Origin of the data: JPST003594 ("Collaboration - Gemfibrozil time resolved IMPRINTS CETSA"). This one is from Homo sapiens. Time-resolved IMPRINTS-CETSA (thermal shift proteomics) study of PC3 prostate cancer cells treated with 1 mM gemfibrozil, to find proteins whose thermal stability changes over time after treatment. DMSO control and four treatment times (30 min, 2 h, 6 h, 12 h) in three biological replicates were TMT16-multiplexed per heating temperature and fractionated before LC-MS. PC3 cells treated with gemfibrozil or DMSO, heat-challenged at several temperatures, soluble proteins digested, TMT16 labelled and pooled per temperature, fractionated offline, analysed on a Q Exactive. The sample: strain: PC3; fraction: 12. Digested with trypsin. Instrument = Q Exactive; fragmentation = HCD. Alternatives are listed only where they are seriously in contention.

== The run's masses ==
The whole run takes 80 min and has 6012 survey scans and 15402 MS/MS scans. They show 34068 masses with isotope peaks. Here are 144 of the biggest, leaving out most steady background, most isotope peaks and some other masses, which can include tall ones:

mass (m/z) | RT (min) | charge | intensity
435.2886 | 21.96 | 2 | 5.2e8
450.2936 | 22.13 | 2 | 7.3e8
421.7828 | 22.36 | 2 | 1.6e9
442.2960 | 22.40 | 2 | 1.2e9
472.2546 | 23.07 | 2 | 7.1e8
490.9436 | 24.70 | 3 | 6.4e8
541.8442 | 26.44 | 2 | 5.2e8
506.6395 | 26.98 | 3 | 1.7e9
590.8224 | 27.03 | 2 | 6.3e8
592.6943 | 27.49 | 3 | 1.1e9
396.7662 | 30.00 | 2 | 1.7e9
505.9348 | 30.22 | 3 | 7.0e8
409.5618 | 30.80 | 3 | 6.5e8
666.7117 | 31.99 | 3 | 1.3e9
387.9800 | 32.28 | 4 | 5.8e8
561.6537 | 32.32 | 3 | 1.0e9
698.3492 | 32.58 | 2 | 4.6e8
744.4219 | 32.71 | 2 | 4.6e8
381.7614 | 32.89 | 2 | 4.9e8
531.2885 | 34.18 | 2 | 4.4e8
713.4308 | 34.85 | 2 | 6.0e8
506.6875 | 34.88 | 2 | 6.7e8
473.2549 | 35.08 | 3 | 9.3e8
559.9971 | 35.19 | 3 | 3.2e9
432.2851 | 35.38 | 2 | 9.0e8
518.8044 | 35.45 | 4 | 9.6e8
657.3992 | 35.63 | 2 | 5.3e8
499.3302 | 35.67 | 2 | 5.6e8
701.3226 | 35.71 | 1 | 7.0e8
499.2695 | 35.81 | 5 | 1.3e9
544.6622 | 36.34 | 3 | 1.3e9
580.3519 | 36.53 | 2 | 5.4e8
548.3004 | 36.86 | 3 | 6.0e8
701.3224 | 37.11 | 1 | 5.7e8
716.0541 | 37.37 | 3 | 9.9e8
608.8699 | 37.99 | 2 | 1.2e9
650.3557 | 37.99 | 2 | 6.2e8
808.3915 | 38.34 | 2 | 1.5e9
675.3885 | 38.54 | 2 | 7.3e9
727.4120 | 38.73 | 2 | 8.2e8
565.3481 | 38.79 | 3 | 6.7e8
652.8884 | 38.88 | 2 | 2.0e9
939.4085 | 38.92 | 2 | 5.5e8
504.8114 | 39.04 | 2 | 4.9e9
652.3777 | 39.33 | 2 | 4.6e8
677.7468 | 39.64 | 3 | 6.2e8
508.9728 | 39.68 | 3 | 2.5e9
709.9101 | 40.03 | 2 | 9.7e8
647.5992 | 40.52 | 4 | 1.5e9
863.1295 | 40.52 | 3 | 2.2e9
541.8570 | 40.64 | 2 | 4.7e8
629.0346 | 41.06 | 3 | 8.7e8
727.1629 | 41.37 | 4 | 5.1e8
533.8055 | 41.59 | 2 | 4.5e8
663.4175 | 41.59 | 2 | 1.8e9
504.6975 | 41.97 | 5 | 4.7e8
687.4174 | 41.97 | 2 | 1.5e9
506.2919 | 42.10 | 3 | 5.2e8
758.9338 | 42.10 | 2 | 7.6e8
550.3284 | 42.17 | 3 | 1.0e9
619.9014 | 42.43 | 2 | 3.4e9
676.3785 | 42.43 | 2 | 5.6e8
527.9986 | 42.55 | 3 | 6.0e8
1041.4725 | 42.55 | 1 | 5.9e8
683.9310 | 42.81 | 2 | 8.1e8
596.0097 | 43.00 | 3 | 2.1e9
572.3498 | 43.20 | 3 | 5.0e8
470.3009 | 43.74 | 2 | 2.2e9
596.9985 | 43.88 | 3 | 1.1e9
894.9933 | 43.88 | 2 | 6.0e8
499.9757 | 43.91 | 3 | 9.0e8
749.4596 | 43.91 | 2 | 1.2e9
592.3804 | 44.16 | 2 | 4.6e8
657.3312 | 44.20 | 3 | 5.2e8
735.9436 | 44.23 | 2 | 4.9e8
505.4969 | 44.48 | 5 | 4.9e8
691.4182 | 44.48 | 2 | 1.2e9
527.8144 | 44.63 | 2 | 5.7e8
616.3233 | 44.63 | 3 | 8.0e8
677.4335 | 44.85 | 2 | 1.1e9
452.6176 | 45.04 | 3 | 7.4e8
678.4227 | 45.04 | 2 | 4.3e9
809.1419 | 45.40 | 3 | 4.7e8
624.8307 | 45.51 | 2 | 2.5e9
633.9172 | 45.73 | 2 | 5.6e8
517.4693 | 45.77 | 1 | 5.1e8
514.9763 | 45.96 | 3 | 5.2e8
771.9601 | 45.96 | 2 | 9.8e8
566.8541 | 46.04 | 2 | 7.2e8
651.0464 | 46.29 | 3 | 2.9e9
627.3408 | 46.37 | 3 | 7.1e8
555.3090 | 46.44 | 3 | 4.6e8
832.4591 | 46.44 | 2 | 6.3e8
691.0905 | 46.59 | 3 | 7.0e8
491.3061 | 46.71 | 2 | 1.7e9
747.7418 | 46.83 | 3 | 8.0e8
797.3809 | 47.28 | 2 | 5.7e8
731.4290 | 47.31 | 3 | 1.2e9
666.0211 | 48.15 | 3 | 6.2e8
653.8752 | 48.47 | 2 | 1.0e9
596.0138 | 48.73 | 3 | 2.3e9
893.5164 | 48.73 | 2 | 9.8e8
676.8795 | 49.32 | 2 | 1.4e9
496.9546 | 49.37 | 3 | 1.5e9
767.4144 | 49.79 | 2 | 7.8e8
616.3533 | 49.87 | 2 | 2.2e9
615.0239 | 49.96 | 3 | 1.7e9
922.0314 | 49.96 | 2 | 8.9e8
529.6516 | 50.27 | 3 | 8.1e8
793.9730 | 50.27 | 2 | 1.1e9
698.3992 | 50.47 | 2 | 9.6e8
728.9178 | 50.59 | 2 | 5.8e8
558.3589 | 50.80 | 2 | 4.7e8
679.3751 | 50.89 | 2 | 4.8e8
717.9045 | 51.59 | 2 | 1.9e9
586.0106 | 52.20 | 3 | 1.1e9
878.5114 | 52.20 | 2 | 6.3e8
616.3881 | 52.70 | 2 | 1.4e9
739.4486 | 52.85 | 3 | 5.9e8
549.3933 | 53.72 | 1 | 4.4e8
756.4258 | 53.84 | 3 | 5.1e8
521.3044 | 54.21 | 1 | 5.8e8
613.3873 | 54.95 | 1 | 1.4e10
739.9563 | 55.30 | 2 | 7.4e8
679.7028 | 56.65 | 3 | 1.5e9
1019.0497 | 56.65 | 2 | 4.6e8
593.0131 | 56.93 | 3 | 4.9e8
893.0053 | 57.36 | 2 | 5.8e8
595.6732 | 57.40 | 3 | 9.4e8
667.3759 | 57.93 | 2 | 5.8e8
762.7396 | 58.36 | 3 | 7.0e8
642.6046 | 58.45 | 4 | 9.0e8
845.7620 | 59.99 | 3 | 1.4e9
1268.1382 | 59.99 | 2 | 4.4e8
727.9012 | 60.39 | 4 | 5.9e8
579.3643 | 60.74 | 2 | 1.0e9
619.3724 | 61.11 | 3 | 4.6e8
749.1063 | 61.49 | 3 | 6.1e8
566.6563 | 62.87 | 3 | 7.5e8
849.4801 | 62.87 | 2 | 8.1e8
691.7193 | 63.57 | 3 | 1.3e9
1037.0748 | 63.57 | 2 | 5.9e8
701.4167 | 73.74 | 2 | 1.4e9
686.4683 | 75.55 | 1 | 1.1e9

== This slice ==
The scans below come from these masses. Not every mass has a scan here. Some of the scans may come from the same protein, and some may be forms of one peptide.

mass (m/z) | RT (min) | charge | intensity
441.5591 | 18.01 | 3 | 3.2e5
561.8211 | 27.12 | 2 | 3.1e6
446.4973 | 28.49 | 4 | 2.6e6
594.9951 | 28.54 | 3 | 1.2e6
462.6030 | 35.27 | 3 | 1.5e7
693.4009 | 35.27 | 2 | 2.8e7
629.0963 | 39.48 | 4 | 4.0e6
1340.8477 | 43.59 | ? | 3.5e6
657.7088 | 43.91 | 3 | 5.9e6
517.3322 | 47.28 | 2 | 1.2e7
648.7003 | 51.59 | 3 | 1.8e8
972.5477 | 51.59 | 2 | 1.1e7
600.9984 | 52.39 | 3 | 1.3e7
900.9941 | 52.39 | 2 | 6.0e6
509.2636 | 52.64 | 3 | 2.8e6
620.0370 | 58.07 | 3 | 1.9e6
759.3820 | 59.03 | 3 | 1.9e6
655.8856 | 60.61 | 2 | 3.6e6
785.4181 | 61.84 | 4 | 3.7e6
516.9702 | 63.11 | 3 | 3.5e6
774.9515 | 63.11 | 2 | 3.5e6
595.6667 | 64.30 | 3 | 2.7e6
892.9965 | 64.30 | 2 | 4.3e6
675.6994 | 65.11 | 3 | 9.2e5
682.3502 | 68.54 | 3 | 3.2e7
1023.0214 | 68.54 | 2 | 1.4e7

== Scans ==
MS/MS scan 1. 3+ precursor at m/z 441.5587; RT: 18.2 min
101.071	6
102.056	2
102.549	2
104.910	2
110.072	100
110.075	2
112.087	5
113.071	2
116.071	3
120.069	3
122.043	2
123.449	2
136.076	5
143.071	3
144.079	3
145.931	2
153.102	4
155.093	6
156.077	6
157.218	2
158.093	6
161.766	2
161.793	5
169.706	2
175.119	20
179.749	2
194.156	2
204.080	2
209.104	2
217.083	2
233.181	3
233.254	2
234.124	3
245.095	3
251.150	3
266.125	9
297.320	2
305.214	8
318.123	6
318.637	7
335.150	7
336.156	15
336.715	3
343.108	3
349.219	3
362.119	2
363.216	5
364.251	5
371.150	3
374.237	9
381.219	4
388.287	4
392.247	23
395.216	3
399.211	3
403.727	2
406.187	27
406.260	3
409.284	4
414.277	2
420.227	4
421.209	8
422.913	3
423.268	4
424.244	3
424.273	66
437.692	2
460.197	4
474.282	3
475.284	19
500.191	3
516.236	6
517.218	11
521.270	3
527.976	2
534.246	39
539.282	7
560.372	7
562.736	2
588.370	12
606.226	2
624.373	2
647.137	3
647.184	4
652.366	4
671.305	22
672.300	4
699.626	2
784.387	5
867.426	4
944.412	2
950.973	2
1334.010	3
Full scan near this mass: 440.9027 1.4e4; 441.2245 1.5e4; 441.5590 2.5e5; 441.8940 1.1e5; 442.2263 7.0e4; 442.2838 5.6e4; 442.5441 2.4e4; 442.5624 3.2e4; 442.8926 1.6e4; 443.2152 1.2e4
Candidates:
  [+304.2071]-SM[+15.9949]LHQAC[+57.0215]R (confident, 99%)
From: Cytoplasmic dynein 1 heavy chain 1 (DYNC1H1, Q14204)
Identified fragments:
  110.072 immonium H
  534.246 y4
  406.187 y3
  392.247 b1
  671.305 y5
  175.119 y1
  475.284 b2-CH4SO
  336.156 y5++
  588.370 b3-CH4SO
  517.218 y4-NH3
  266.125 internal HQ
  305.214 intact tag
  335.150 y2
  539.282 b2
  318.123 y2-NH3
  101.071 immonium Q
  158.093 y1-NH3
  516.236 y4-H2O
  364.251 a1
  784.387 y6
  112.087 immonium R-NH3
  652.366 b3
  867.426 y7-CH4SO
  420.227 precursor-CH4SO+++
  521.270 b2-H2O
  395.216 b4++
  251.150 internal LH
  624.373 a3

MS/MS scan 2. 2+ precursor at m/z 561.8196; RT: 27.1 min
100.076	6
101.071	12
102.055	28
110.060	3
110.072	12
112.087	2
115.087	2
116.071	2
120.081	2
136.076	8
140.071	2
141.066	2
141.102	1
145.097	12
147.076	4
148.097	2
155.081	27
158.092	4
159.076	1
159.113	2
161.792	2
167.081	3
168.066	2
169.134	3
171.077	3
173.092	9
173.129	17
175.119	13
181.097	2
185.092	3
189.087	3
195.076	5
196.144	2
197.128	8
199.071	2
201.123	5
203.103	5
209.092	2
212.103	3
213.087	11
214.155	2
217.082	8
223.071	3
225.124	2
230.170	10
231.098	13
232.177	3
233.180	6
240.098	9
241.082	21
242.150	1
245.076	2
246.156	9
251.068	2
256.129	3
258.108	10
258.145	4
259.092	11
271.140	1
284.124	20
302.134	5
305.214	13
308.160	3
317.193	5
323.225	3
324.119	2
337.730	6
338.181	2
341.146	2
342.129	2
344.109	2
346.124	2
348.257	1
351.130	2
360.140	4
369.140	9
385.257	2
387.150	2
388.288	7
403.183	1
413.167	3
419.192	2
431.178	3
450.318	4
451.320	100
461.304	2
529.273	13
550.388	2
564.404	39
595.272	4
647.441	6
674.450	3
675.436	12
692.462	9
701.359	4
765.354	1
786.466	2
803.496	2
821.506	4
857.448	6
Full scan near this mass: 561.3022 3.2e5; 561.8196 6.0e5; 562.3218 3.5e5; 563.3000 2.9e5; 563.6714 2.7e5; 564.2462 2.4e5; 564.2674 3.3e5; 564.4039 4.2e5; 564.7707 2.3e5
Candidates:
  ATEEQLK[+304.2071] (probable, 95%)
From: Albumin (ALB, P02769, Bos taurus) (or a close relative), a common contaminant
Identified fragments:
  451.320 y1
  564.404 y2
  102.055 immonium E
  155.081 b2-H2O
  284.124 b3-H2O
  305.214 intact tag
  675.436 y3-NH3
  145.097 a2
  101.071 immonium Q
  692.462 y3
  369.140 internal EEQ-H2O
  173.092 b2
  302.134 b3
  821.506 y4
  360.140 internal TEE
  413.167 b4-H2O
  674.450 y3-H2O
  431.178 b4
  342.129 internal TEE-H2O
  803.496 y4-H2O
  387.150 internal EEQ
  403.183 a4

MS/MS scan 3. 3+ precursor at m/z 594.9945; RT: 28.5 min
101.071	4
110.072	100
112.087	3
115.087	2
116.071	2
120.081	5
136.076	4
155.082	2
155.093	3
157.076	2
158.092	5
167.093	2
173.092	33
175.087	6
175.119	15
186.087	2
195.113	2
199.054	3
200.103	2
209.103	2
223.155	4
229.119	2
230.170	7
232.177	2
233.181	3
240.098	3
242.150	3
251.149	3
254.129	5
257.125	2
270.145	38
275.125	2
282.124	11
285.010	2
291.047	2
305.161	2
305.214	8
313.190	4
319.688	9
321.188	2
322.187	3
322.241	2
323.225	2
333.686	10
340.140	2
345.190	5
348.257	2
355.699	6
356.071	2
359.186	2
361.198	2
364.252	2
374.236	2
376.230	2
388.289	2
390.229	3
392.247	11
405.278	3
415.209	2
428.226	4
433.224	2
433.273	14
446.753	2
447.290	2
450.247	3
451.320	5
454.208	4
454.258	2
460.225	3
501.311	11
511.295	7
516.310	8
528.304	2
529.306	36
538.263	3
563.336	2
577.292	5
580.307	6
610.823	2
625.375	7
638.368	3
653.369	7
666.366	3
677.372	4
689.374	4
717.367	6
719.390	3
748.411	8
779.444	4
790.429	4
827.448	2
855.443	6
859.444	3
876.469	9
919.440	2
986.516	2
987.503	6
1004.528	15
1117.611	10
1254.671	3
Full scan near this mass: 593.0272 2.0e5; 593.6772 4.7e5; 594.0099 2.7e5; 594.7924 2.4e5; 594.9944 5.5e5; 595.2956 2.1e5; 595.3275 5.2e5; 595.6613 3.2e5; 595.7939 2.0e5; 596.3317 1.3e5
Candidates:
  [+304.2071]-SHHLQQANIQFR (confident, 99%)
From: Cytoplasmic dynein 1 heavy chain 1 (DYNC1H1, Q14204)
Identified fragments:
  110.072 immonium H
  529.306 b2
  1004.528 y8
  175.119 y1
  392.247 b1
  501.311 a2
  333.686 b3++
  1117.611 y9
  876.469 y7
  305.214 intact tag
  748.411 y6
  511.295 b2-H2O
  987.503 y8-NH3
  158.092 y1-NH3
  120.081 immonium F
  101.071 immonium Q
  677.372 y5
  223.155 internal HL-CO
  779.444 b4
  390.229 b4++
  666.366 b3
  638.368 a3
  251.149 internal HL
  1254.671 y10
  859.444 y7-NH3
  450.247 y3
  242.150 internal LQ
  322.187 y2
  112.087 immonium R-NH3
  610.823 b8++
  454.258 b5++
  186.087 internal AN
  563.336 y4
  305.161 y2-NH3
  433.224 y3-NH3
  275.125 internal HH
  257.125 internal QQ
  200.103 internal QA
  364.252 a1

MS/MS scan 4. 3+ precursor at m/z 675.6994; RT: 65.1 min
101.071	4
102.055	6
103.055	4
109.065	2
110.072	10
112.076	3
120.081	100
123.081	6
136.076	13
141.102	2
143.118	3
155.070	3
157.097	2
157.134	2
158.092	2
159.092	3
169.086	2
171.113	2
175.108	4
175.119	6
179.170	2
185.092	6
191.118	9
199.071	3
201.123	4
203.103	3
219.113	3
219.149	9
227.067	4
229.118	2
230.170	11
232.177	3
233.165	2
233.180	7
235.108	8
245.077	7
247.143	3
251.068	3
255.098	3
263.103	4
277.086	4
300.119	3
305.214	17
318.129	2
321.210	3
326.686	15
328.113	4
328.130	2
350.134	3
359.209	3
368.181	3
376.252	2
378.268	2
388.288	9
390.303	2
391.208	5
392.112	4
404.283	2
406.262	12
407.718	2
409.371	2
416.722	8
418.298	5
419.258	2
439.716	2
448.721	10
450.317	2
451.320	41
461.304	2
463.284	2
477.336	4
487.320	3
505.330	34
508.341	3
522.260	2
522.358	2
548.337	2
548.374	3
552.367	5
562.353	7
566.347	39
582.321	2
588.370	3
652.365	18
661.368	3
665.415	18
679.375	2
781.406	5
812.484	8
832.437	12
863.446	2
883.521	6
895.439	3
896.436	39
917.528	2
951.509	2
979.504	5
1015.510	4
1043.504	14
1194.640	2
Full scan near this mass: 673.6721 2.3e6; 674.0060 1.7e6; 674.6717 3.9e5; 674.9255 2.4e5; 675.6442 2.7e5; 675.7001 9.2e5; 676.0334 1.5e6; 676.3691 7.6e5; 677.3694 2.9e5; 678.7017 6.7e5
Candidates:
  [+304.2071]-TVM[+15.9949]EN[+0.9840]FVAFVDK[+304.2071] (confident, 99%)
From: Albumin (ALB, P02769, Bos taurus), a common contaminant
Identified fragments:
  120.081 immonium F
  451.320 y1
  896.436 b5
  566.347 y2
  505.330 b2
  652.365 b3
  665.415 y3
  305.214 intact tag
  1043.504 b6
  832.437 b5-CH4SO
  406.262 b1
  219.149 internal FV-CO
  191.118 internal AF-CO
  812.484 y4
  235.108 internal N[+0.9840]F-CO
  245.077 internal EN[+0.9840]
  102.055 immonium E
  883.521 y5
  781.406 b4
  979.504 b6-CH4SO
  392.112 internal M[+15.9949]EN[+0.9840]
  277.086 internal M[+15.9949]E
  227.067 internal EN[+0.9840]-H2O
  477.336 a2
  263.103 internal N[+0.9840]F
  1015.510 a6
  487.320 b2-H2O
  219.113 internal AF
  247.143 internal FV
  588.370 b3-CH4SO
  143.118 internal VA-CO
  171.113 internal VA
  548.337 y2-H2O
  378.268 a1

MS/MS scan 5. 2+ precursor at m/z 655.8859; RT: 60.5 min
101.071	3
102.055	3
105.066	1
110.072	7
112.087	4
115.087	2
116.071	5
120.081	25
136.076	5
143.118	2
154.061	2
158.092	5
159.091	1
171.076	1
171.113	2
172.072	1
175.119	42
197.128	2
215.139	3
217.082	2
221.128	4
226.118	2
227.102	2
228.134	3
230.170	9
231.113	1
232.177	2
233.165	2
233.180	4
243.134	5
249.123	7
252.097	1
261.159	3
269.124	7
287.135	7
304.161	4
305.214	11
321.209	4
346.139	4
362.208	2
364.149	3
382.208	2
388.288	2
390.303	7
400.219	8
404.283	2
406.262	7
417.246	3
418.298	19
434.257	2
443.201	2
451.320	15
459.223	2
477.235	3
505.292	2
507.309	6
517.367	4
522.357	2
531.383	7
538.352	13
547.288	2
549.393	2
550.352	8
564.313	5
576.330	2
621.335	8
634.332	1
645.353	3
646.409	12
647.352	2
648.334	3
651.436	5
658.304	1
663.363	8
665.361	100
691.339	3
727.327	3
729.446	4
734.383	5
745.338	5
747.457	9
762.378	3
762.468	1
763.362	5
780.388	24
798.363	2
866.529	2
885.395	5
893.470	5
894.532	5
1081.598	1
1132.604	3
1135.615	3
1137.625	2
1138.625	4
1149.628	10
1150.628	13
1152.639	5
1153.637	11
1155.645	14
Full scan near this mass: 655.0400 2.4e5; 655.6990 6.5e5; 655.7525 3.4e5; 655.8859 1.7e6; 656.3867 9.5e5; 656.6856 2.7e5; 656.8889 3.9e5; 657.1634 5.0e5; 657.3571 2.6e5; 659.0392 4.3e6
Candidates:
  [+304.2071]-LLN[+0.9840]TFLER (confident, 99%)
From: Cytoplasmic dynein 1 heavy chain 1 (DYNC1H1, Q14204)
Identified fragments:
  665.361 y5
  175.119 y1
  120.081 immonium F
  780.388 y6
  418.298 b1
  646.409 b3
  305.214 intact tag
  747.457 b4
  400.219 y3-NH3
  390.303 a1
  531.383 b2
  287.135 y2-NH3
  249.123 internal TF
  763.362 y6-NH3
  158.092 y1-NH3
  893.470 y7
  243.134 internal LE
  894.532 b5
  564.313 y4
  346.139 internal N[+0.9840]TF-H2O
  112.087 immonium R-NH3
  304.161 y2
  221.128 internal TF-CO
  729.446 b4-H2O
  364.149 internal N[+0.9840]TF
  762.378 y6-H2O
  102.055 immonium E
  215.139 internal LE-CO
  648.334 y5-NH3
  417.246 y3
  477.235 internal LN[+0.9840]TF
  261.159 internal FL
  866.529 a5
  362.208 internal TFL
  233.165 internal FL-CO
  647.352 y5-H2O
  547.288 y4-NH3
  217.082 internal N[+0.9840]T
  231.113 internal TF-H2O

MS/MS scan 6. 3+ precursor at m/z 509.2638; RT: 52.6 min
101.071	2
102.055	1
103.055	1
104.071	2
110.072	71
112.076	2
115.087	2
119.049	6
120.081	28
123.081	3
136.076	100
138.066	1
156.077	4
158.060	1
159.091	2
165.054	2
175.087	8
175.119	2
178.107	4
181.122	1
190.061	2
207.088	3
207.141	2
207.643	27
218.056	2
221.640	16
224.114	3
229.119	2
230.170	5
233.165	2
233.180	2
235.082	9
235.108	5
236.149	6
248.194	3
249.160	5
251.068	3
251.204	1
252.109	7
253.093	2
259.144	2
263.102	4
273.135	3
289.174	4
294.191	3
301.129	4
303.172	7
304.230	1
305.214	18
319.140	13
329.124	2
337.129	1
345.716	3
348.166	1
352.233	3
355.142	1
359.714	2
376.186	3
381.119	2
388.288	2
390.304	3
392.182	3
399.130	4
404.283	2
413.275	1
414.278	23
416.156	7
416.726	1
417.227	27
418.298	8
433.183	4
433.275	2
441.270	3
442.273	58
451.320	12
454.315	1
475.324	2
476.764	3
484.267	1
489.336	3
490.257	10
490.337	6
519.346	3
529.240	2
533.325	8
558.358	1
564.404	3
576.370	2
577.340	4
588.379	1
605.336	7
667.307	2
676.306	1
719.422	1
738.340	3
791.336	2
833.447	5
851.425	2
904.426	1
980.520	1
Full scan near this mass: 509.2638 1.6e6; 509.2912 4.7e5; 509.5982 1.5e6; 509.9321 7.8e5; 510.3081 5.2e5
Candidates:
  [+304.2071]-HYLDFINHY (confident, 99%)
From: Cytoplasmic dynein 1 heavy chain 1 (DYNC1H1, Q14204)
Identified fragments:
  136.076 immonium Y
  110.072 immonium H
  442.273 b1
  120.081 immonium F
  417.227 b4++
  414.278 a1
  305.214 intact tag
  221.640 b1++
  319.140 y2
  605.336 b2
  303.172 b2++
  252.109 internal NH
  416.156 y3-NH3
  833.447 b4
  235.108 internal DF-CO
  263.102 internal DF
  301.129 y2-H2O
  433.183 y3
  577.340 a2
  392.182 internal YLD
  224.114 internal NH-CO
  376.186 internal LDF
  529.240 y4-NH3
  359.714 b3++
  229.119 internal LD
  791.336 y6-NH3
  980.520 b5
  676.306 y5-NH3
  904.426 y7-NH3

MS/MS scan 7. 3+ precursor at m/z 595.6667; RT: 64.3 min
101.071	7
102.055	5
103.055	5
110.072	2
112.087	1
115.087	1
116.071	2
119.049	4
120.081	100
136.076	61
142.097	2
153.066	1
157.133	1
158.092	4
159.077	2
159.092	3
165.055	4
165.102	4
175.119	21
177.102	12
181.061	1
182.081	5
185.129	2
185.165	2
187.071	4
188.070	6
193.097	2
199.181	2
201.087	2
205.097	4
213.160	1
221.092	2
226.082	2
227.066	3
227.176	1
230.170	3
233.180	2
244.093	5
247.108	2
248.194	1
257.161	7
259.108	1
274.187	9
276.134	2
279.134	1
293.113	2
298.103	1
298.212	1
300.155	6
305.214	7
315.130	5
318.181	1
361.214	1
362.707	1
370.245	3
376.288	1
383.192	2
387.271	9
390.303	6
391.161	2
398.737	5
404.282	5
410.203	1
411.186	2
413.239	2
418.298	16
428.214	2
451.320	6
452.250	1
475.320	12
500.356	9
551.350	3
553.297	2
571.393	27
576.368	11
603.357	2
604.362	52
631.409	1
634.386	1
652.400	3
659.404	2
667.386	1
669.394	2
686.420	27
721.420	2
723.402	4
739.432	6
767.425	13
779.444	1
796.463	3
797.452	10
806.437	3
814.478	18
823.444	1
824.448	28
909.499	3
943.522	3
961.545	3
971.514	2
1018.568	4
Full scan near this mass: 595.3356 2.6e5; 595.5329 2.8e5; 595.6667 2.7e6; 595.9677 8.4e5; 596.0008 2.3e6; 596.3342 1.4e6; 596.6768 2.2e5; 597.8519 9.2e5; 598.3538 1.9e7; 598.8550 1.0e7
Candidates:
  [+304.2071]-LGEYGFQN[+0.9840]ALIVR (confident, 99%)
From: Albumin (ALB, P02769, Bos taurus), a common contaminant
Identified fragments:
  120.081 immonium F
  136.076 immonium Y
  604.362 b3
  824.448 b5
  686.420 y6
  571.393 y5
  175.119 y1
  814.478 y7
  418.298 b1
  767.425 b4
  475.320 b2
  177.102 internal GF-CO
  576.368 a3
  797.452 y7-NH3
  387.271 y3
  500.356 y4
  274.187 y2
  305.214 intact tag
  257.161 y2-NH3
  101.071 immonium Q
  300.155 internal N[+0.9840]AL
  739.432 a4
  390.303 a1
  102.055 immonium E
  244.093 internal QN[+0.9840]
  315.130 internal QN[+0.9840]A
  205.097 internal GF
  187.071 internal GE
  158.092 y1-NH3
  1018.568 y9
  806.437 b5-H2O
  961.545 y8
  370.245 y3-NH3
  943.522 a6
  185.165 internal IV-CO
  185.129 internal AL
  971.514 b6
  276.134 internal FQ
  221.092 internal YG
  669.394 y6-NH3
  428.214 internal QN[+0.9840]AL
  293.113 internal EY
  159.077 internal GE-CO
  199.181 internal LI-CO
  413.239 internal N[+0.9840]ALI
  391.161 internal FQN[+0.9840]
  193.097 internal YG-CO
  213.160 internal IV
  298.212 internal ALI
  112.087 immonium R-NH3
  227.176 internal LI
  157.133 internal AL-CO

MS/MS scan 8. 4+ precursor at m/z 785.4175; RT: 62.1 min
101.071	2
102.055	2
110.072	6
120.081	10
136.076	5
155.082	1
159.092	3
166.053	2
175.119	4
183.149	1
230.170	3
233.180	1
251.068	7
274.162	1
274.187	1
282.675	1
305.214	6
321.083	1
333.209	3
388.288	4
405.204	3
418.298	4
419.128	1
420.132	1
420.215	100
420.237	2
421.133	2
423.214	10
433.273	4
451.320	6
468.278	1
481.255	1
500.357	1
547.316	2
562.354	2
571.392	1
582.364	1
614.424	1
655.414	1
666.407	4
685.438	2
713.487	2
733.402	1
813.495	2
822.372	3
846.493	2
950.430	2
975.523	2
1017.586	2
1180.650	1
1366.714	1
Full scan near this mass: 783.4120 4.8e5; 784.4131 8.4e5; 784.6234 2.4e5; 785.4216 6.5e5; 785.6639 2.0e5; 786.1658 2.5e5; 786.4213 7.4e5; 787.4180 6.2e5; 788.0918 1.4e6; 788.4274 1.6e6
Candidates:
  [+304.2071]-QNC[+57.0215]DQFEK[+304.2071]LGEYGFQNALIVR at M+1 (confident, 99%)
From: Albumin (ALB, P02769, Bos taurus), a common contaminant
Identified fragments:
  120.081 immonium F
  305.214 intact tag
  136.076 immonium Y
  175.119 y1
  433.273 b1
  822.372 b4
  1017.586 y9
  101.071 immonium Q
  547.316 b2
  685.438 y6
  950.430 b5
  813.495 y7
  102.055 immonium E
  1180.650 y10
  1366.714 y12
  500.357 y4
  571.392 y5
  274.187 y2

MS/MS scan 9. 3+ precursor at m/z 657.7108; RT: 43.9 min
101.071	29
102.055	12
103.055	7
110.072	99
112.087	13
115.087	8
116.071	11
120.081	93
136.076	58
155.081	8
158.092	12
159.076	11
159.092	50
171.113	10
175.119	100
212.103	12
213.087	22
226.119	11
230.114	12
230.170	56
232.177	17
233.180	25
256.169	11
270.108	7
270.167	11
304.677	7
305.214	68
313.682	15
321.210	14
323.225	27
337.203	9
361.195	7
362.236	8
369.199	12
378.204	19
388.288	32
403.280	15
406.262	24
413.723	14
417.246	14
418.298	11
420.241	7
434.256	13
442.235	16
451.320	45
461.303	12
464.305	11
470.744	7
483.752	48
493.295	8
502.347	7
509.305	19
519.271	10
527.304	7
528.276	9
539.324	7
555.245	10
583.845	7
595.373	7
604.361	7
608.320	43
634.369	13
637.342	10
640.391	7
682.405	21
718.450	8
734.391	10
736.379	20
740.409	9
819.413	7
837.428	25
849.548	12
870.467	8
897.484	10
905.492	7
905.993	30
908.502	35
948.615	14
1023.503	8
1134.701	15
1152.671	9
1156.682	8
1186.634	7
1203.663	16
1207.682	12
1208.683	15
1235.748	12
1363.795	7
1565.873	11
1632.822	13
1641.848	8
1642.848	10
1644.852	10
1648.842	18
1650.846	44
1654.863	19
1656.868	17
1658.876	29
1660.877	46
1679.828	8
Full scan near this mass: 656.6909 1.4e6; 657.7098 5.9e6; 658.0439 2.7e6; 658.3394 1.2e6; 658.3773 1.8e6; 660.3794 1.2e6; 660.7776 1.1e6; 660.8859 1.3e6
Candidates:
  [+304.2071]-TSDQTWVK[+304.2071]LER (confident, 99%)
From: Cytoplasmic dynein 1 heavy chain 1 (DYNC1H1, Q14204)
Identified fragments:
  175.119 y1
  305.214 intact tag
  159.092 immonium W
  608.320 b3
  101.071 immonium Q
  837.428 b5
  406.262 b1
  682.405 y8++
  736.379 b4
  1134.701 y6
  417.246 y3
  948.615 y5
  112.087 immonium R-NH3
  102.055 immonium E
  158.092 y1-NH3
  1235.748 y7
  849.548 y4
  1565.873 y10
  1023.503 b6
  493.295 b2
  819.413 b5-H2O
  1363.795 y8

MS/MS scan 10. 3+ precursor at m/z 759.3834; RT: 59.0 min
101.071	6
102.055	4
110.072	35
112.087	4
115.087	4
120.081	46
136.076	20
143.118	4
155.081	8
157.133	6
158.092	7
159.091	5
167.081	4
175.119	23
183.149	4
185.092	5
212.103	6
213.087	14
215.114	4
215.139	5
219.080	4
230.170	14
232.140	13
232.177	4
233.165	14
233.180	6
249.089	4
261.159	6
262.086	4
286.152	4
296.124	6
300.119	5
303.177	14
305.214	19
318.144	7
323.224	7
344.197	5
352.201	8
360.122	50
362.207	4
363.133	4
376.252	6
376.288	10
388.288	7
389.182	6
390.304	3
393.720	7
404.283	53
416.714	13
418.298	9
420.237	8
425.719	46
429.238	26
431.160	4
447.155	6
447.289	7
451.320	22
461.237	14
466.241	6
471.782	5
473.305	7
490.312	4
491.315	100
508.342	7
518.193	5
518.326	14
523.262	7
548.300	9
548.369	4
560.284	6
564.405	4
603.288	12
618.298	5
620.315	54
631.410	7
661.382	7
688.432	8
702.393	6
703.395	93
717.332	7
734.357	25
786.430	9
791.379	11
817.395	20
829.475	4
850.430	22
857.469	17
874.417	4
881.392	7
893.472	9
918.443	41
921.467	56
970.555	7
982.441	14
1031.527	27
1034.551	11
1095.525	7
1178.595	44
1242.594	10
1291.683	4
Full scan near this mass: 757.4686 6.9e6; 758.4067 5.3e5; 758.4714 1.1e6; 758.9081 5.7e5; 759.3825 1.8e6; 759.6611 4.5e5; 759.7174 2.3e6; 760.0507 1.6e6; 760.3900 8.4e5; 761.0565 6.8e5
Candidates:
  [+304.2071]-VSPDM[+15.9949]AIFITM[+15.9949]NPGYAGR (confident, 99%)
From: Cytoplasmic dynein 1 heavy chain 1 (DYNC1H1, Q14204)
Identified fragments:
  491.315 b2
  703.395 b4
  921.467 b6
  620.315 y6
  404.283 b1
  360.122 internal PDM[+15.9949]
  120.081 immonium F
  1178.595 y11-CH4SO
  918.443 y9-CH4SO
  1031.527 y10-CH4SO
  734.357 y7
  175.119 y1
  850.430 b5
  136.076 immonium Y
  817.395 y8-CH4SO
  305.214 intact tag
  857.469 b6-CH4SO
  303.177 y3
  233.165 internal IF-CO
  213.087 internal PD
  982.441 y9
  232.140 y2
  603.288 y6-NH3
  1034.551 b7
  376.288 a1
  1242.594 y11
  893.472 a6
  786.430 b5-CH4SO
  155.081 internal PG
  158.092 y1-NH3
  473.305 b2-H2O
  717.332 y7-NH3
  523.262 y5
  881.392 y8
  1095.525 y10
  970.555 b7-CH4SO
  318.144 internal PGY
  466.241 y4
  212.103 internal NP
  447.155 internal SPDM[+15.9949]
  389.182 internal PGYA
  261.159 internal IF
  215.139 internal IT
  185.092 internal SP
  344.197 internal FIT-H2O
  300.119 internal SPD
  1291.683 y12-CH4SO
  219.080 internal M[+15.9949]A
  249.089 internal TM[+15.9949]
  363.133 internal TM[+15.9949]N
  112.087 immonium R-NH3
  431.160 internal PDM[+15.9949]A
  167.081 internal SP-H2O
  215.114 y2-NH3
  362.207 internal FIT
  262.086 internal M[+15.9949]N
  286.152 y3-NH3

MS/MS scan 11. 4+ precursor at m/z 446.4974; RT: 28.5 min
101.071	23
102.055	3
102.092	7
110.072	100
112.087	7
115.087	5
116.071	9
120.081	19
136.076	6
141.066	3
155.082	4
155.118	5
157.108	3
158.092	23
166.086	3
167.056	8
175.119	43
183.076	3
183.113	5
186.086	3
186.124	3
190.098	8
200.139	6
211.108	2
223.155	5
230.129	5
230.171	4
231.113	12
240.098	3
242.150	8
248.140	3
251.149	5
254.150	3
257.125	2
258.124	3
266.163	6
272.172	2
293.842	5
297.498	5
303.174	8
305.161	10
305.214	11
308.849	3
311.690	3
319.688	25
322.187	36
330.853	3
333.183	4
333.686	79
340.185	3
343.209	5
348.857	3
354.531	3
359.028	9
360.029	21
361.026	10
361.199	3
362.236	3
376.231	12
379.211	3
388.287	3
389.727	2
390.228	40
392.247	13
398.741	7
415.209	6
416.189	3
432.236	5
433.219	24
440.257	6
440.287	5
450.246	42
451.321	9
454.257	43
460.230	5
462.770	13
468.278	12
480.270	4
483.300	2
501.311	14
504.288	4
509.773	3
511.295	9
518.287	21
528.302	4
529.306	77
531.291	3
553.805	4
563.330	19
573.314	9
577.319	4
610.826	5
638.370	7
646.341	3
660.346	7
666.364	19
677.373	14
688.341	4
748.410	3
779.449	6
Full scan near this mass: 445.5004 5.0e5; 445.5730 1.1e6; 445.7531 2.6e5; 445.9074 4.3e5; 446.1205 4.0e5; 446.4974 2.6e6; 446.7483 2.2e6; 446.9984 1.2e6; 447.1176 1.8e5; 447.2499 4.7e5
The same neutral mass as scan 3, at another charge and at about the same time. Shared peaks include scan 3's b5++, b8++, y1, y2, y3, y4, y5 and y6.
Candidates:
  [+304.2071]-SHHLQQANIQFR (confident, 99%)
From: Cytoplasmic dynein 1 heavy chain 1 (DYNC1H1, Q14204)
Identified fragments:
  110.072 immonium H
  333.686 b3++
  529.306 b2
  454.257 b5++
  175.119 y1
  450.246 y3
  390.228 b4++
  322.187 y2
  433.219 y3-NH3
  101.071 immonium Q
  158.092 y1-NH3
  518.287 b6++
  120.081 immonium F
  666.364 b3
  563.330 y4
  677.373 y5
  501.311 a2
  392.247 b1
  305.214 intact tag
  305.161 y2-NH3
  511.295 b2-H2O
  242.150 internal LQ
  303.174 b5+++
  112.087 immonium R-NH3
  638.370 a3
  660.346 y5-NH3
  779.449 b4
  432.236 y3-H2O
  251.149 internal HL
  223.155 internal HL-CO
  610.826 b8++
  553.805 b7++
  509.773 b6-NH3++
  379.211 internal HLQ
  748.410 y6
  157.108 y1-H2O
  186.086 internal AN
  257.125 internal QQ

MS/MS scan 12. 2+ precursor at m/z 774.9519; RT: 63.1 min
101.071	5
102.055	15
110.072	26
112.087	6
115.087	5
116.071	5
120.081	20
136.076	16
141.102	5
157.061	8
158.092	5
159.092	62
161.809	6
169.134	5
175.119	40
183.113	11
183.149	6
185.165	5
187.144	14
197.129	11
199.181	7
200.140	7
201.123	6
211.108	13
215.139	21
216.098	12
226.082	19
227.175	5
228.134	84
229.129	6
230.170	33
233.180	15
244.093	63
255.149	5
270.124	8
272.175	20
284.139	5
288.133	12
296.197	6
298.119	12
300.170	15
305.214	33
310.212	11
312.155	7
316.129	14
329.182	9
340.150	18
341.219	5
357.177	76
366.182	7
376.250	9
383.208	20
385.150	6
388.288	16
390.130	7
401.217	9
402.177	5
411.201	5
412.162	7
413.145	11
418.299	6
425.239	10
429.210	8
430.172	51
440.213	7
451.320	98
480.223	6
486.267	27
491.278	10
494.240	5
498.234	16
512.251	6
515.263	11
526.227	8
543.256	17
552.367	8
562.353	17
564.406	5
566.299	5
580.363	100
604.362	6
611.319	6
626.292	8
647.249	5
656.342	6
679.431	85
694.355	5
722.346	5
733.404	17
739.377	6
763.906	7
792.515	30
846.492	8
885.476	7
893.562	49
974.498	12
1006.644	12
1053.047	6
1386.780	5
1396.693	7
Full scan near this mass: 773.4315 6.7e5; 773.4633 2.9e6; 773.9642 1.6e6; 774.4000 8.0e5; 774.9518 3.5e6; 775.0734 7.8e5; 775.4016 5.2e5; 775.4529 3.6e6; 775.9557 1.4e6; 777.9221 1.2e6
Candidates:
  INEWLTLVEK[+304.2071] (confident, 99%)
From: Cytoplasmic dynein 1 heavy chain 1 (DYNC1H1, Q14204)
Identified fragments:
  580.363 y2
  451.320 y1
  679.431 y3
  228.134 b2
  357.177 b3
  244.093 internal NE
  159.092 immonium W
  430.172 internal NEW
  893.562 y5
  305.214 intact tag
  792.515 y4
  215.139 internal LT
  383.208 internal WLT-H2O
  272.175 internal WL-CO
  226.082 internal NE-H2O
  340.150 b3-NH3
  543.256 b4
  562.353 y2-H2O
  300.170 internal WL
  102.055 immonium E
  316.129 internal EW
  187.144 internal LT-CO
  211.108 b2-NH3
  298.119 internal EW-H2O
  216.098 internal NE-CO
  288.133 internal EW-CO
  1006.644 y6
  197.129 internal LT-H2O
  515.263 a4
  329.182 a3
  401.217 internal WLT
  429.210 internal EWL
  526.227 b4-NH3
  200.140 a2
  412.162 internal NEW-H2O
  739.377 b6-H2O
  656.342 b5
  411.201 internal EWL-H2O

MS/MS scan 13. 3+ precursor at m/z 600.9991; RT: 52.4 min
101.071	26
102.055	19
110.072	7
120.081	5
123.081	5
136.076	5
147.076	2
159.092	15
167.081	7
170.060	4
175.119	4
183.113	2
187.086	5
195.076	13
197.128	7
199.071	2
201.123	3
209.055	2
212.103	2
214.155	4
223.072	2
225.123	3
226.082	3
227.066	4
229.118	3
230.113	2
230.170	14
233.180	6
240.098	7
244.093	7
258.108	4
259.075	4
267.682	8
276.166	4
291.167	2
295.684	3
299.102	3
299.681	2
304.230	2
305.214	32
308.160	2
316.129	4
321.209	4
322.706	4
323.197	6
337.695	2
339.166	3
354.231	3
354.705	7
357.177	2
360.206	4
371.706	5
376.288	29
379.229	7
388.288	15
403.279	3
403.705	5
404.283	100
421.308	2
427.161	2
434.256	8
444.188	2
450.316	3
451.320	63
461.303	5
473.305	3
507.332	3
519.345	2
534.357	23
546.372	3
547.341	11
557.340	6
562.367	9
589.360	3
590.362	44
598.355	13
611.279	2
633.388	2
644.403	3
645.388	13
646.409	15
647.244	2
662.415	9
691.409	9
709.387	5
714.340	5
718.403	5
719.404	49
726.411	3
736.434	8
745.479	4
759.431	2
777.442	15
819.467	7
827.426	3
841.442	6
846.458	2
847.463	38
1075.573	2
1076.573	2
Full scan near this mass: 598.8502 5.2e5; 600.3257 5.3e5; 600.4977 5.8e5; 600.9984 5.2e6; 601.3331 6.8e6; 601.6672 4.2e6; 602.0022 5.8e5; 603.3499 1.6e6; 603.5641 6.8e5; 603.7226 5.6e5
Candidates:
  [+304.2071]-VWEQIDQM[+15.9949]K[+304.2071] (confident, 99%)
From: Cytoplasmic dynein 1 heavy chain 1 (DYNC1H1, Q14204)
Identified fragments:
  404.283 b1
  451.320 y1
  719.404 b3
  590.362 b2
  847.463 b4
  305.214 intact tag
  376.288 a1
  101.071 immonium Q
  534.357 y2-CH4SO
  102.055 immonium E
  159.092 immonium W
  777.442 y4-CH4SO
  598.355 y2
  662.415 y3-CH4SO
  691.409 a3
  562.367 a2
  267.682 y2-CH4SO++
  244.093 internal DQ
  240.098 internal EQ-H2O
  819.467 a4
  841.442 y4
  709.387 y3-NH3
  316.129 internal WE
  258.108 internal EQ
  229.118 internal ID
  201.123 internal ID-CO
  726.411 y3
  357.177 internal QID
  1076.573 b6 isotope
  299.681 y2++
  1075.573 b6
  230.113 internal EQ-CO
  444.188 internal WEQ
  291.167 y2-NH3++

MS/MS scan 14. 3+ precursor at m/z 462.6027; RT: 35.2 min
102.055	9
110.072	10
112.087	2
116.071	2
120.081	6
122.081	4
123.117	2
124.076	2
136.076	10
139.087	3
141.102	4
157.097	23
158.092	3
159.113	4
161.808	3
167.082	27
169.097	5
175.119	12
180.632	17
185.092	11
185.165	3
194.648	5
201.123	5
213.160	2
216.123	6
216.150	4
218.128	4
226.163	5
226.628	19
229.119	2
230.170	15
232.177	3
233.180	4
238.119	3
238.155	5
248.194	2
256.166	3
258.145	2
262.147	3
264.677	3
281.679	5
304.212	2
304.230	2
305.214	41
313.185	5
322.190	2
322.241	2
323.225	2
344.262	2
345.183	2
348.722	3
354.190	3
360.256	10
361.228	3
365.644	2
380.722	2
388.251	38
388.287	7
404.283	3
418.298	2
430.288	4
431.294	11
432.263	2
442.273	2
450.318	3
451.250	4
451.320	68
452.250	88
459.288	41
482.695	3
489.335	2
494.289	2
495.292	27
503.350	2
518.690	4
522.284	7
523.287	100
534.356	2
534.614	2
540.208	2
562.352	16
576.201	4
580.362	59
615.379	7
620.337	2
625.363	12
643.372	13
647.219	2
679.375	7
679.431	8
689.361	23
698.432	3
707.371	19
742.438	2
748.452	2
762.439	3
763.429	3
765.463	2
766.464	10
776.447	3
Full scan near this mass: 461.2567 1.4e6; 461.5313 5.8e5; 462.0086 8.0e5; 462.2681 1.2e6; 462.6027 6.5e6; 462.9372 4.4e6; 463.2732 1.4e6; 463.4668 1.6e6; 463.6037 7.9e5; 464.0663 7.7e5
Candidates:
  [+304.2071]-M[+15.9949]APSVEK[+304.2071] (confident, 99%)
From: Cytoplasmic dynein 1 heavy chain 1 (DYNC1H1, Q14204)
Identified fragments:
  523.287 b2
  452.250 b1
  451.320 y1
  580.362 y2
  305.214 intact tag
  459.288 b2-CH4SO
  495.292 a2
  167.082 internal PS-H2O
  689.361 b4-H2O
  157.097 internal PS-CO
  707.371 b4
  562.352 y2-H2O
  643.372 b4-CH4SO
  185.092 internal PS
  766.464 y4
  102.055 immonium E
  679.431 y3
  679.375 a4
  226.163 y1++
  201.123 internal VE-CO
  169.097 internal AP
  281.679 y2-H2O++
  141.102 internal AP-CO
  229.119 internal VE
  748.452 y4-H2O
  432.263 y5++
  620.337 b3
  742.438 b5-CH4SO

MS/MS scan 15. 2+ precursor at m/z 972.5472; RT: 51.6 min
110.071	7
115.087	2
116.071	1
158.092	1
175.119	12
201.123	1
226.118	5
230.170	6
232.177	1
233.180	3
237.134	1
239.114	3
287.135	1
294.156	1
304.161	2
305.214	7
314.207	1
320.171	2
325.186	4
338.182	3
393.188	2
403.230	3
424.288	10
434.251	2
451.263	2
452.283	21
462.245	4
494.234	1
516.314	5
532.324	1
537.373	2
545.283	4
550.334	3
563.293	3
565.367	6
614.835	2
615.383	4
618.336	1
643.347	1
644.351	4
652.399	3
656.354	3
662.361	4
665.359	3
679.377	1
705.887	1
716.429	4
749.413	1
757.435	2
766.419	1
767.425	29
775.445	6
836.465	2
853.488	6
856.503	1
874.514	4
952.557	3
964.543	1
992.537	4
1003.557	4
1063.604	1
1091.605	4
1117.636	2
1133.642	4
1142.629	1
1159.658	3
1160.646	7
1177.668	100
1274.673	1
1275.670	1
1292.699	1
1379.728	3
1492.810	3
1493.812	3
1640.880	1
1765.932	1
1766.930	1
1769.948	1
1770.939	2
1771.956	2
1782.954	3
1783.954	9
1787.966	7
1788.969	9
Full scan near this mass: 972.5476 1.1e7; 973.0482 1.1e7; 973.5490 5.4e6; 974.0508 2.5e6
Candidates:
  [+304.2071]-FLSDPQVHTVLVER (confident, 99%)
From: Cytoplasmic dynein 1 heavy chain 1 (DYNC1H1, Q14204)
Identified fragments:
  1177.668 y10
  767.425 b4
  452.283 b1
  175.119 y1
  424.288 a1
  110.071 immonium H
  305.214 intact tag
  1160.646 y10-NH3
  853.488 y7
  565.367 b2
  226.118 internal PQ
  516.314 y4
  662.361 internal PQVHTV
  716.429 y6
  462.245 internal PQVH
  992.537 b6
  325.186 internal PQV
  1091.605 b7
  615.383 y5
  563.293 internal PQVHT
  652.399 b3
  239.114 internal HT
  1493.812 y13 isotope
  1159.658 y10-H2O
  1379.728 y12
  656.354 b9-H2O++
  952.557 y8
  1492.810 y13
  338.182 internal VHT
  665.359 b9++
  403.230 y3
  304.161 y2
  451.263 internal HTVL
  537.373 a2
  614.835 b8++
  836.465 y7-NH3
  320.171 internal VHT-H2O
  1275.670 y11-NH3
  1292.699 y11
  705.887 b10-H2O++
  749.413 b4-H2O
  964.543 a6
  237.134 internal VH
  158.092 y1-NH3
  314.207 internal TVL
  287.135 y2-NH3
  1274.673 y11-H2O
  201.123 internal LS
  1063.604 a7

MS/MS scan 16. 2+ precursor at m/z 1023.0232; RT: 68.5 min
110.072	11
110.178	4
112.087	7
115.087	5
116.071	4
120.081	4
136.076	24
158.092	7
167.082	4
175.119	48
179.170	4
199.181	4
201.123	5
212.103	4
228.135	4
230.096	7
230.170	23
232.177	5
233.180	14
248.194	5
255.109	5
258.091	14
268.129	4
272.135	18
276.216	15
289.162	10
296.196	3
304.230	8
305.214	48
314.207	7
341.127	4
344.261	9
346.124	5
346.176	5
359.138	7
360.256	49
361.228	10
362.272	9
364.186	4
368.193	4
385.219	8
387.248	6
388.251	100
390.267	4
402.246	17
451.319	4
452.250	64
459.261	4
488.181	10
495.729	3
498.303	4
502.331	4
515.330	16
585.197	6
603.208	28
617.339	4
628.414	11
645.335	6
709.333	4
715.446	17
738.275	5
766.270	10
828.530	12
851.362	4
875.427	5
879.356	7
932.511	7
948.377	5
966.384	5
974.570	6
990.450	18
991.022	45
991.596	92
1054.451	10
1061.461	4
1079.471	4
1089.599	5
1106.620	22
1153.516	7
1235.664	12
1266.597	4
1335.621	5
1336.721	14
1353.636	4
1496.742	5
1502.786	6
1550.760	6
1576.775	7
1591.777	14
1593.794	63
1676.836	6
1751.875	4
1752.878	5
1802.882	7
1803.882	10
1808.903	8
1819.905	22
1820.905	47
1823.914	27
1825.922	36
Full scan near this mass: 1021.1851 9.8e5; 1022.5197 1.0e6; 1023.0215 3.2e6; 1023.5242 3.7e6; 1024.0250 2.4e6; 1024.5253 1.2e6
Candidates:
  [+304.2071]-M[+15.9949]PC[+57.0215]TEDYLSLILNR (confident, 99%)
From: Albumin (ALB, P02769, Bos taurus), a common contaminant
Identified fragments:
  991.596 y8
  452.250 b1
  1593.794 y13
  175.119 y1
  305.214 intact tag
  991.022 precursor-CH4SO++
  603.208 internal PC[+57.0215]TED
  136.076 immonium Y
  1106.620 y9
  990.450 b6-CH4SO
  272.135 y2-NH3
  715.446 y6
  402.246 y3
  515.330 y4
  1336.721 y11
  1235.664 y10
  828.530 y7
  628.414 y5
  488.181 internal PC[+57.0215]TE
  289.162 y2
  766.270 internal PC[+57.0215]TEDY
  1054.451 b6
  385.219 y3-NH3
  1576.775 y13-NH3
  158.092 y1-NH3
  112.087 immonium R-NH3
  359.138 internal PC[+57.0215]T
  1153.516 b7-CH4SO
  314.207 internal LSL
  974.570 y8-NH3
  645.335 b3-CH4SO
  346.176 internal YLS-H2O
  1496.742 y12
  875.427 b5-CH4SO
  346.124 internal TED
  1089.599 y9-NH3
  364.186 internal YLS
  341.127 internal PC[+57.0215]T-H2O
  1353.636 b9-CH4SO
  1266.597 b8-CH4SO
  709.333 b3
  498.303 y4-NH3
  296.196 internal LSL-H2O

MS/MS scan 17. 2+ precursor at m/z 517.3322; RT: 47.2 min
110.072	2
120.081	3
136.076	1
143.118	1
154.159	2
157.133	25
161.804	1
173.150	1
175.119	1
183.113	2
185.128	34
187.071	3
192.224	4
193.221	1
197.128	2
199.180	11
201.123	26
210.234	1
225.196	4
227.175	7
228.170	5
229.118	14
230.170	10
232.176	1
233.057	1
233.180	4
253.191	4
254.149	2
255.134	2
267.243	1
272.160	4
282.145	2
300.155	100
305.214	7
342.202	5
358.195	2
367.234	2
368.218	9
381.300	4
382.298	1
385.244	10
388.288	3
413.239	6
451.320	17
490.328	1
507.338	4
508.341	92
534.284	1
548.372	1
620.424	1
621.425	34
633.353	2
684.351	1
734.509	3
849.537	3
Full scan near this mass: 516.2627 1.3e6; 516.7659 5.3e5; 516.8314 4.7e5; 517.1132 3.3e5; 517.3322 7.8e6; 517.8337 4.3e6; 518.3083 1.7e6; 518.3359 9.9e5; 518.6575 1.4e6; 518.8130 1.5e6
Candidates:
  LADLLGK[+304.2071] (probable, 95%)
From: Cytoplasmic dynein 1 heavy chain 1 (DYNC1H1, Q14204)
Identified fragments:
  300.155 b3
  508.341 y2
  621.425 y3
  185.128 b2
  201.123 internal DL-CO
  157.133 a2
  451.320 y1
  229.118 internal DL
  199.180 internal LL-CO
  385.244 a4
  305.214 intact tag
  227.175 internal LL
  413.239 b4
  342.202 internal DLL
  272.160 a3
  849.537 y5
  734.509 y4
  187.071 internal AD
  282.145 b3-H2O
  490.328 y2-H2O

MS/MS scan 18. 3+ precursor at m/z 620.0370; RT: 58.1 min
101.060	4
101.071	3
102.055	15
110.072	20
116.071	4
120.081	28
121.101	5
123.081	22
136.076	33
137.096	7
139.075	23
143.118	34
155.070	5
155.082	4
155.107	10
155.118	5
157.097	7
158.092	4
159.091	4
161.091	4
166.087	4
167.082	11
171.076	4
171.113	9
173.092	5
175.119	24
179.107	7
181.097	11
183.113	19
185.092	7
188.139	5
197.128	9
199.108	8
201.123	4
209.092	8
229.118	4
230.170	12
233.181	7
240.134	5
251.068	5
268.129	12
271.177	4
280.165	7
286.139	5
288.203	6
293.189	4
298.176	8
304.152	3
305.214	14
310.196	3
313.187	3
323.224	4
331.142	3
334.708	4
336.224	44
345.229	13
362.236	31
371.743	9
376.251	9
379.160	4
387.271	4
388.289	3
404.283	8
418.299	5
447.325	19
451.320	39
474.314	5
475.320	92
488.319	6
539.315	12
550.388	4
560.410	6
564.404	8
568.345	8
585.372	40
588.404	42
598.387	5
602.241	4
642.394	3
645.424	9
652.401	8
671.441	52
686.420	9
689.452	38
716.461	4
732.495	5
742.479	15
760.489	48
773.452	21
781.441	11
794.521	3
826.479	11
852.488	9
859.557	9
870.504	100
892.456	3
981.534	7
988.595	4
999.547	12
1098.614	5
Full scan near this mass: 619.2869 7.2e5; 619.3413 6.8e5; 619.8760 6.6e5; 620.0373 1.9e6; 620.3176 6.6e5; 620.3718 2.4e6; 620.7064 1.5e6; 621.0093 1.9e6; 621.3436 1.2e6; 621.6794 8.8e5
Candidates:
  [+304.2071]-GIITAVEPSTPTVLR (confident, 99%)
From: Nuclear receptor corepressor 2 (NCOR2, Q9Y618)
Identified fragments:
  870.504 y8
  475.320 b2
  671.441 b4-H2O
  760.489 b5
  588.404 b3
  585.372 y5
  689.452 b4
  143.118 internal AV-CO
  362.236 b1
  175.119 y1
  773.452 y7
  183.113 internal TV-H2O
  447.325 a2
  102.055 immonium E
  742.479 b5-H2O
  305.214 intact tag
  268.129 internal PST-H2O
  999.547 y9
  181.097 internal TP-H2O
  167.082 internal PS-H2O
  852.488 y8-H2O
  686.420 y6
  171.113 internal AV
  859.557 b6
  199.108 internal TP
  568.345 y5-NH3
  298.176 internal PTV
  280.165 internal PTV-H2O
  185.092 internal PS
  981.534 y9-H2O
  157.097 internal PS-CO
  288.203 y2
  488.319 y4
  560.410 a3
  732.495 a5
  1098.614 y10
  286.139 internal PST
  173.092 internal TA
  271.177 y2-NH3
  229.118 internal VE
  387.271 y3
  293.189 y5++
  334.708 y6-H2O++
  201.123 internal TV
  155.082 internal TA-H2O
  988.595 b7
  158.092 y1-NH3

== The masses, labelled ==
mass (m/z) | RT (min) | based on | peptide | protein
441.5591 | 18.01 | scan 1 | [+304.2071]-SM[+15.9949]LHQAC[+57.0215]R | DYNC1H1
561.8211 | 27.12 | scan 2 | ATEEQLK[+304.2071] | ALB of Bos taurus (or a close relative), a contaminant
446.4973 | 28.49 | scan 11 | [+304.2071]-SHHLQQANIQFR | DYNC1H1
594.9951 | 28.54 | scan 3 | [+304.2071]-SHHLQQANIQFR | DYNC1H1
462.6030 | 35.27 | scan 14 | [+304.2071]-M[+15.9949]APSVEK[+304.2071] | DYNC1H1
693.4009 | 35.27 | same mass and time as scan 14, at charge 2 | [+304.2071]-M[+15.9949]APSVEK[+304.2071] | DYNC1H1
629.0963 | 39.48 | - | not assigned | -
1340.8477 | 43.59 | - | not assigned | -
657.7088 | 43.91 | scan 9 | [+304.2071]-TSDQTWVK[+304.2071]LER | DYNC1H1
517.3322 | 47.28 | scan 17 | LADLLGK[+304.2071] | DYNC1H1
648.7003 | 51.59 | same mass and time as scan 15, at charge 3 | [+304.2071]-FLSDPQVHTVLVER | DYNC1H1
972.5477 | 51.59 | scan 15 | [+304.2071]-FLSDPQVHTVLVER | DYNC1H1
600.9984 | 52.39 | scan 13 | [+304.2071]-VWEQIDQM[+15.9949]K[+304.2071] | DYNC1H1
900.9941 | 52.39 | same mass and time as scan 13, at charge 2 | [+304.2071]-VWEQIDQM[+15.9949]K[+304.2071] | DYNC1H1
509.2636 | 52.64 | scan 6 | [+304.2071]-HYLDFINHY | DYNC1H1
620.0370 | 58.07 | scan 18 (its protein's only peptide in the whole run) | [+304.2071]-GIITAVEPSTPTVLR | NCOR2 (rests on one peptide)
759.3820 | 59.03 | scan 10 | [+304.2071]-VSPDM[+15.9949]AIFITM[+15.9949]NPGYAGR | DYNC1H1
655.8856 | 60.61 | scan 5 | [+304.2071]-LLN[+0.9840]TFLER | DYNC1H1
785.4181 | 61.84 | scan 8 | [+304.2071]-QNC[+57.0215]DQFEK[+304.2071]LGEYGFQNALIVR at M+1 | ALB of Bos taurus, a contaminant
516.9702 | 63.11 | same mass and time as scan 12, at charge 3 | INEWLTLVEK[+304.2071] | DYNC1H1
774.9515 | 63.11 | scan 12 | INEWLTLVEK[+304.2071] | DYNC1H1
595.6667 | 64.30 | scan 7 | [+304.2071]-LGEYGFQN[+0.9840]ALIVR | ALB of Bos taurus, a contaminant
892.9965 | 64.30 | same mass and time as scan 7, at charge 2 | [+304.2071]-LGEYGFQN[+0.9840]ALIVR | ALB of Bos taurus, a contaminant
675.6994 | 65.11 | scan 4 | [+304.2071]-TVM[+15.9949]EN[+0.9840]FVAFVDK[+304.2071] | ALB of Bos taurus, a contaminant
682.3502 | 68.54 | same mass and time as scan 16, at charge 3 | [+304.2071]-M[+15.9949]PC[+57.0215]TEDYLSLILNR | ALB of Bos taurus, a contaminant
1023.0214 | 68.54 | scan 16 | [+304.2071]-M[+15.9949]PC[+57.0215]TEDYLSLILNR | ALB of Bos taurus, a contaminant

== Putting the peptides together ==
- Scans 1, 3, 5, 6, 9, 10, 11, 12, 13, 14, 15 and 17: 11 peptides of Cytoplasmic dynein 1 heavy chain 1 (DYNC1H1, Q14204). These scans cover residues 68-81, 178-184, 1339-1347, 1604-1610, 1698-1707, 2008-2025, 2460-2467, 2695-2705, 3175-3183, 3533-3544 and 4264-4271 of its 4646 residues.
- Scans 2, 4, 7, 8 and 16: 5 peptides of Albumin (ALB, P02769, Bos taurus), a common contaminant. These scans cover residues 413-433, 469-482 and 562-580 of its 607 residues. 1 of the peptides could also come from a close relative.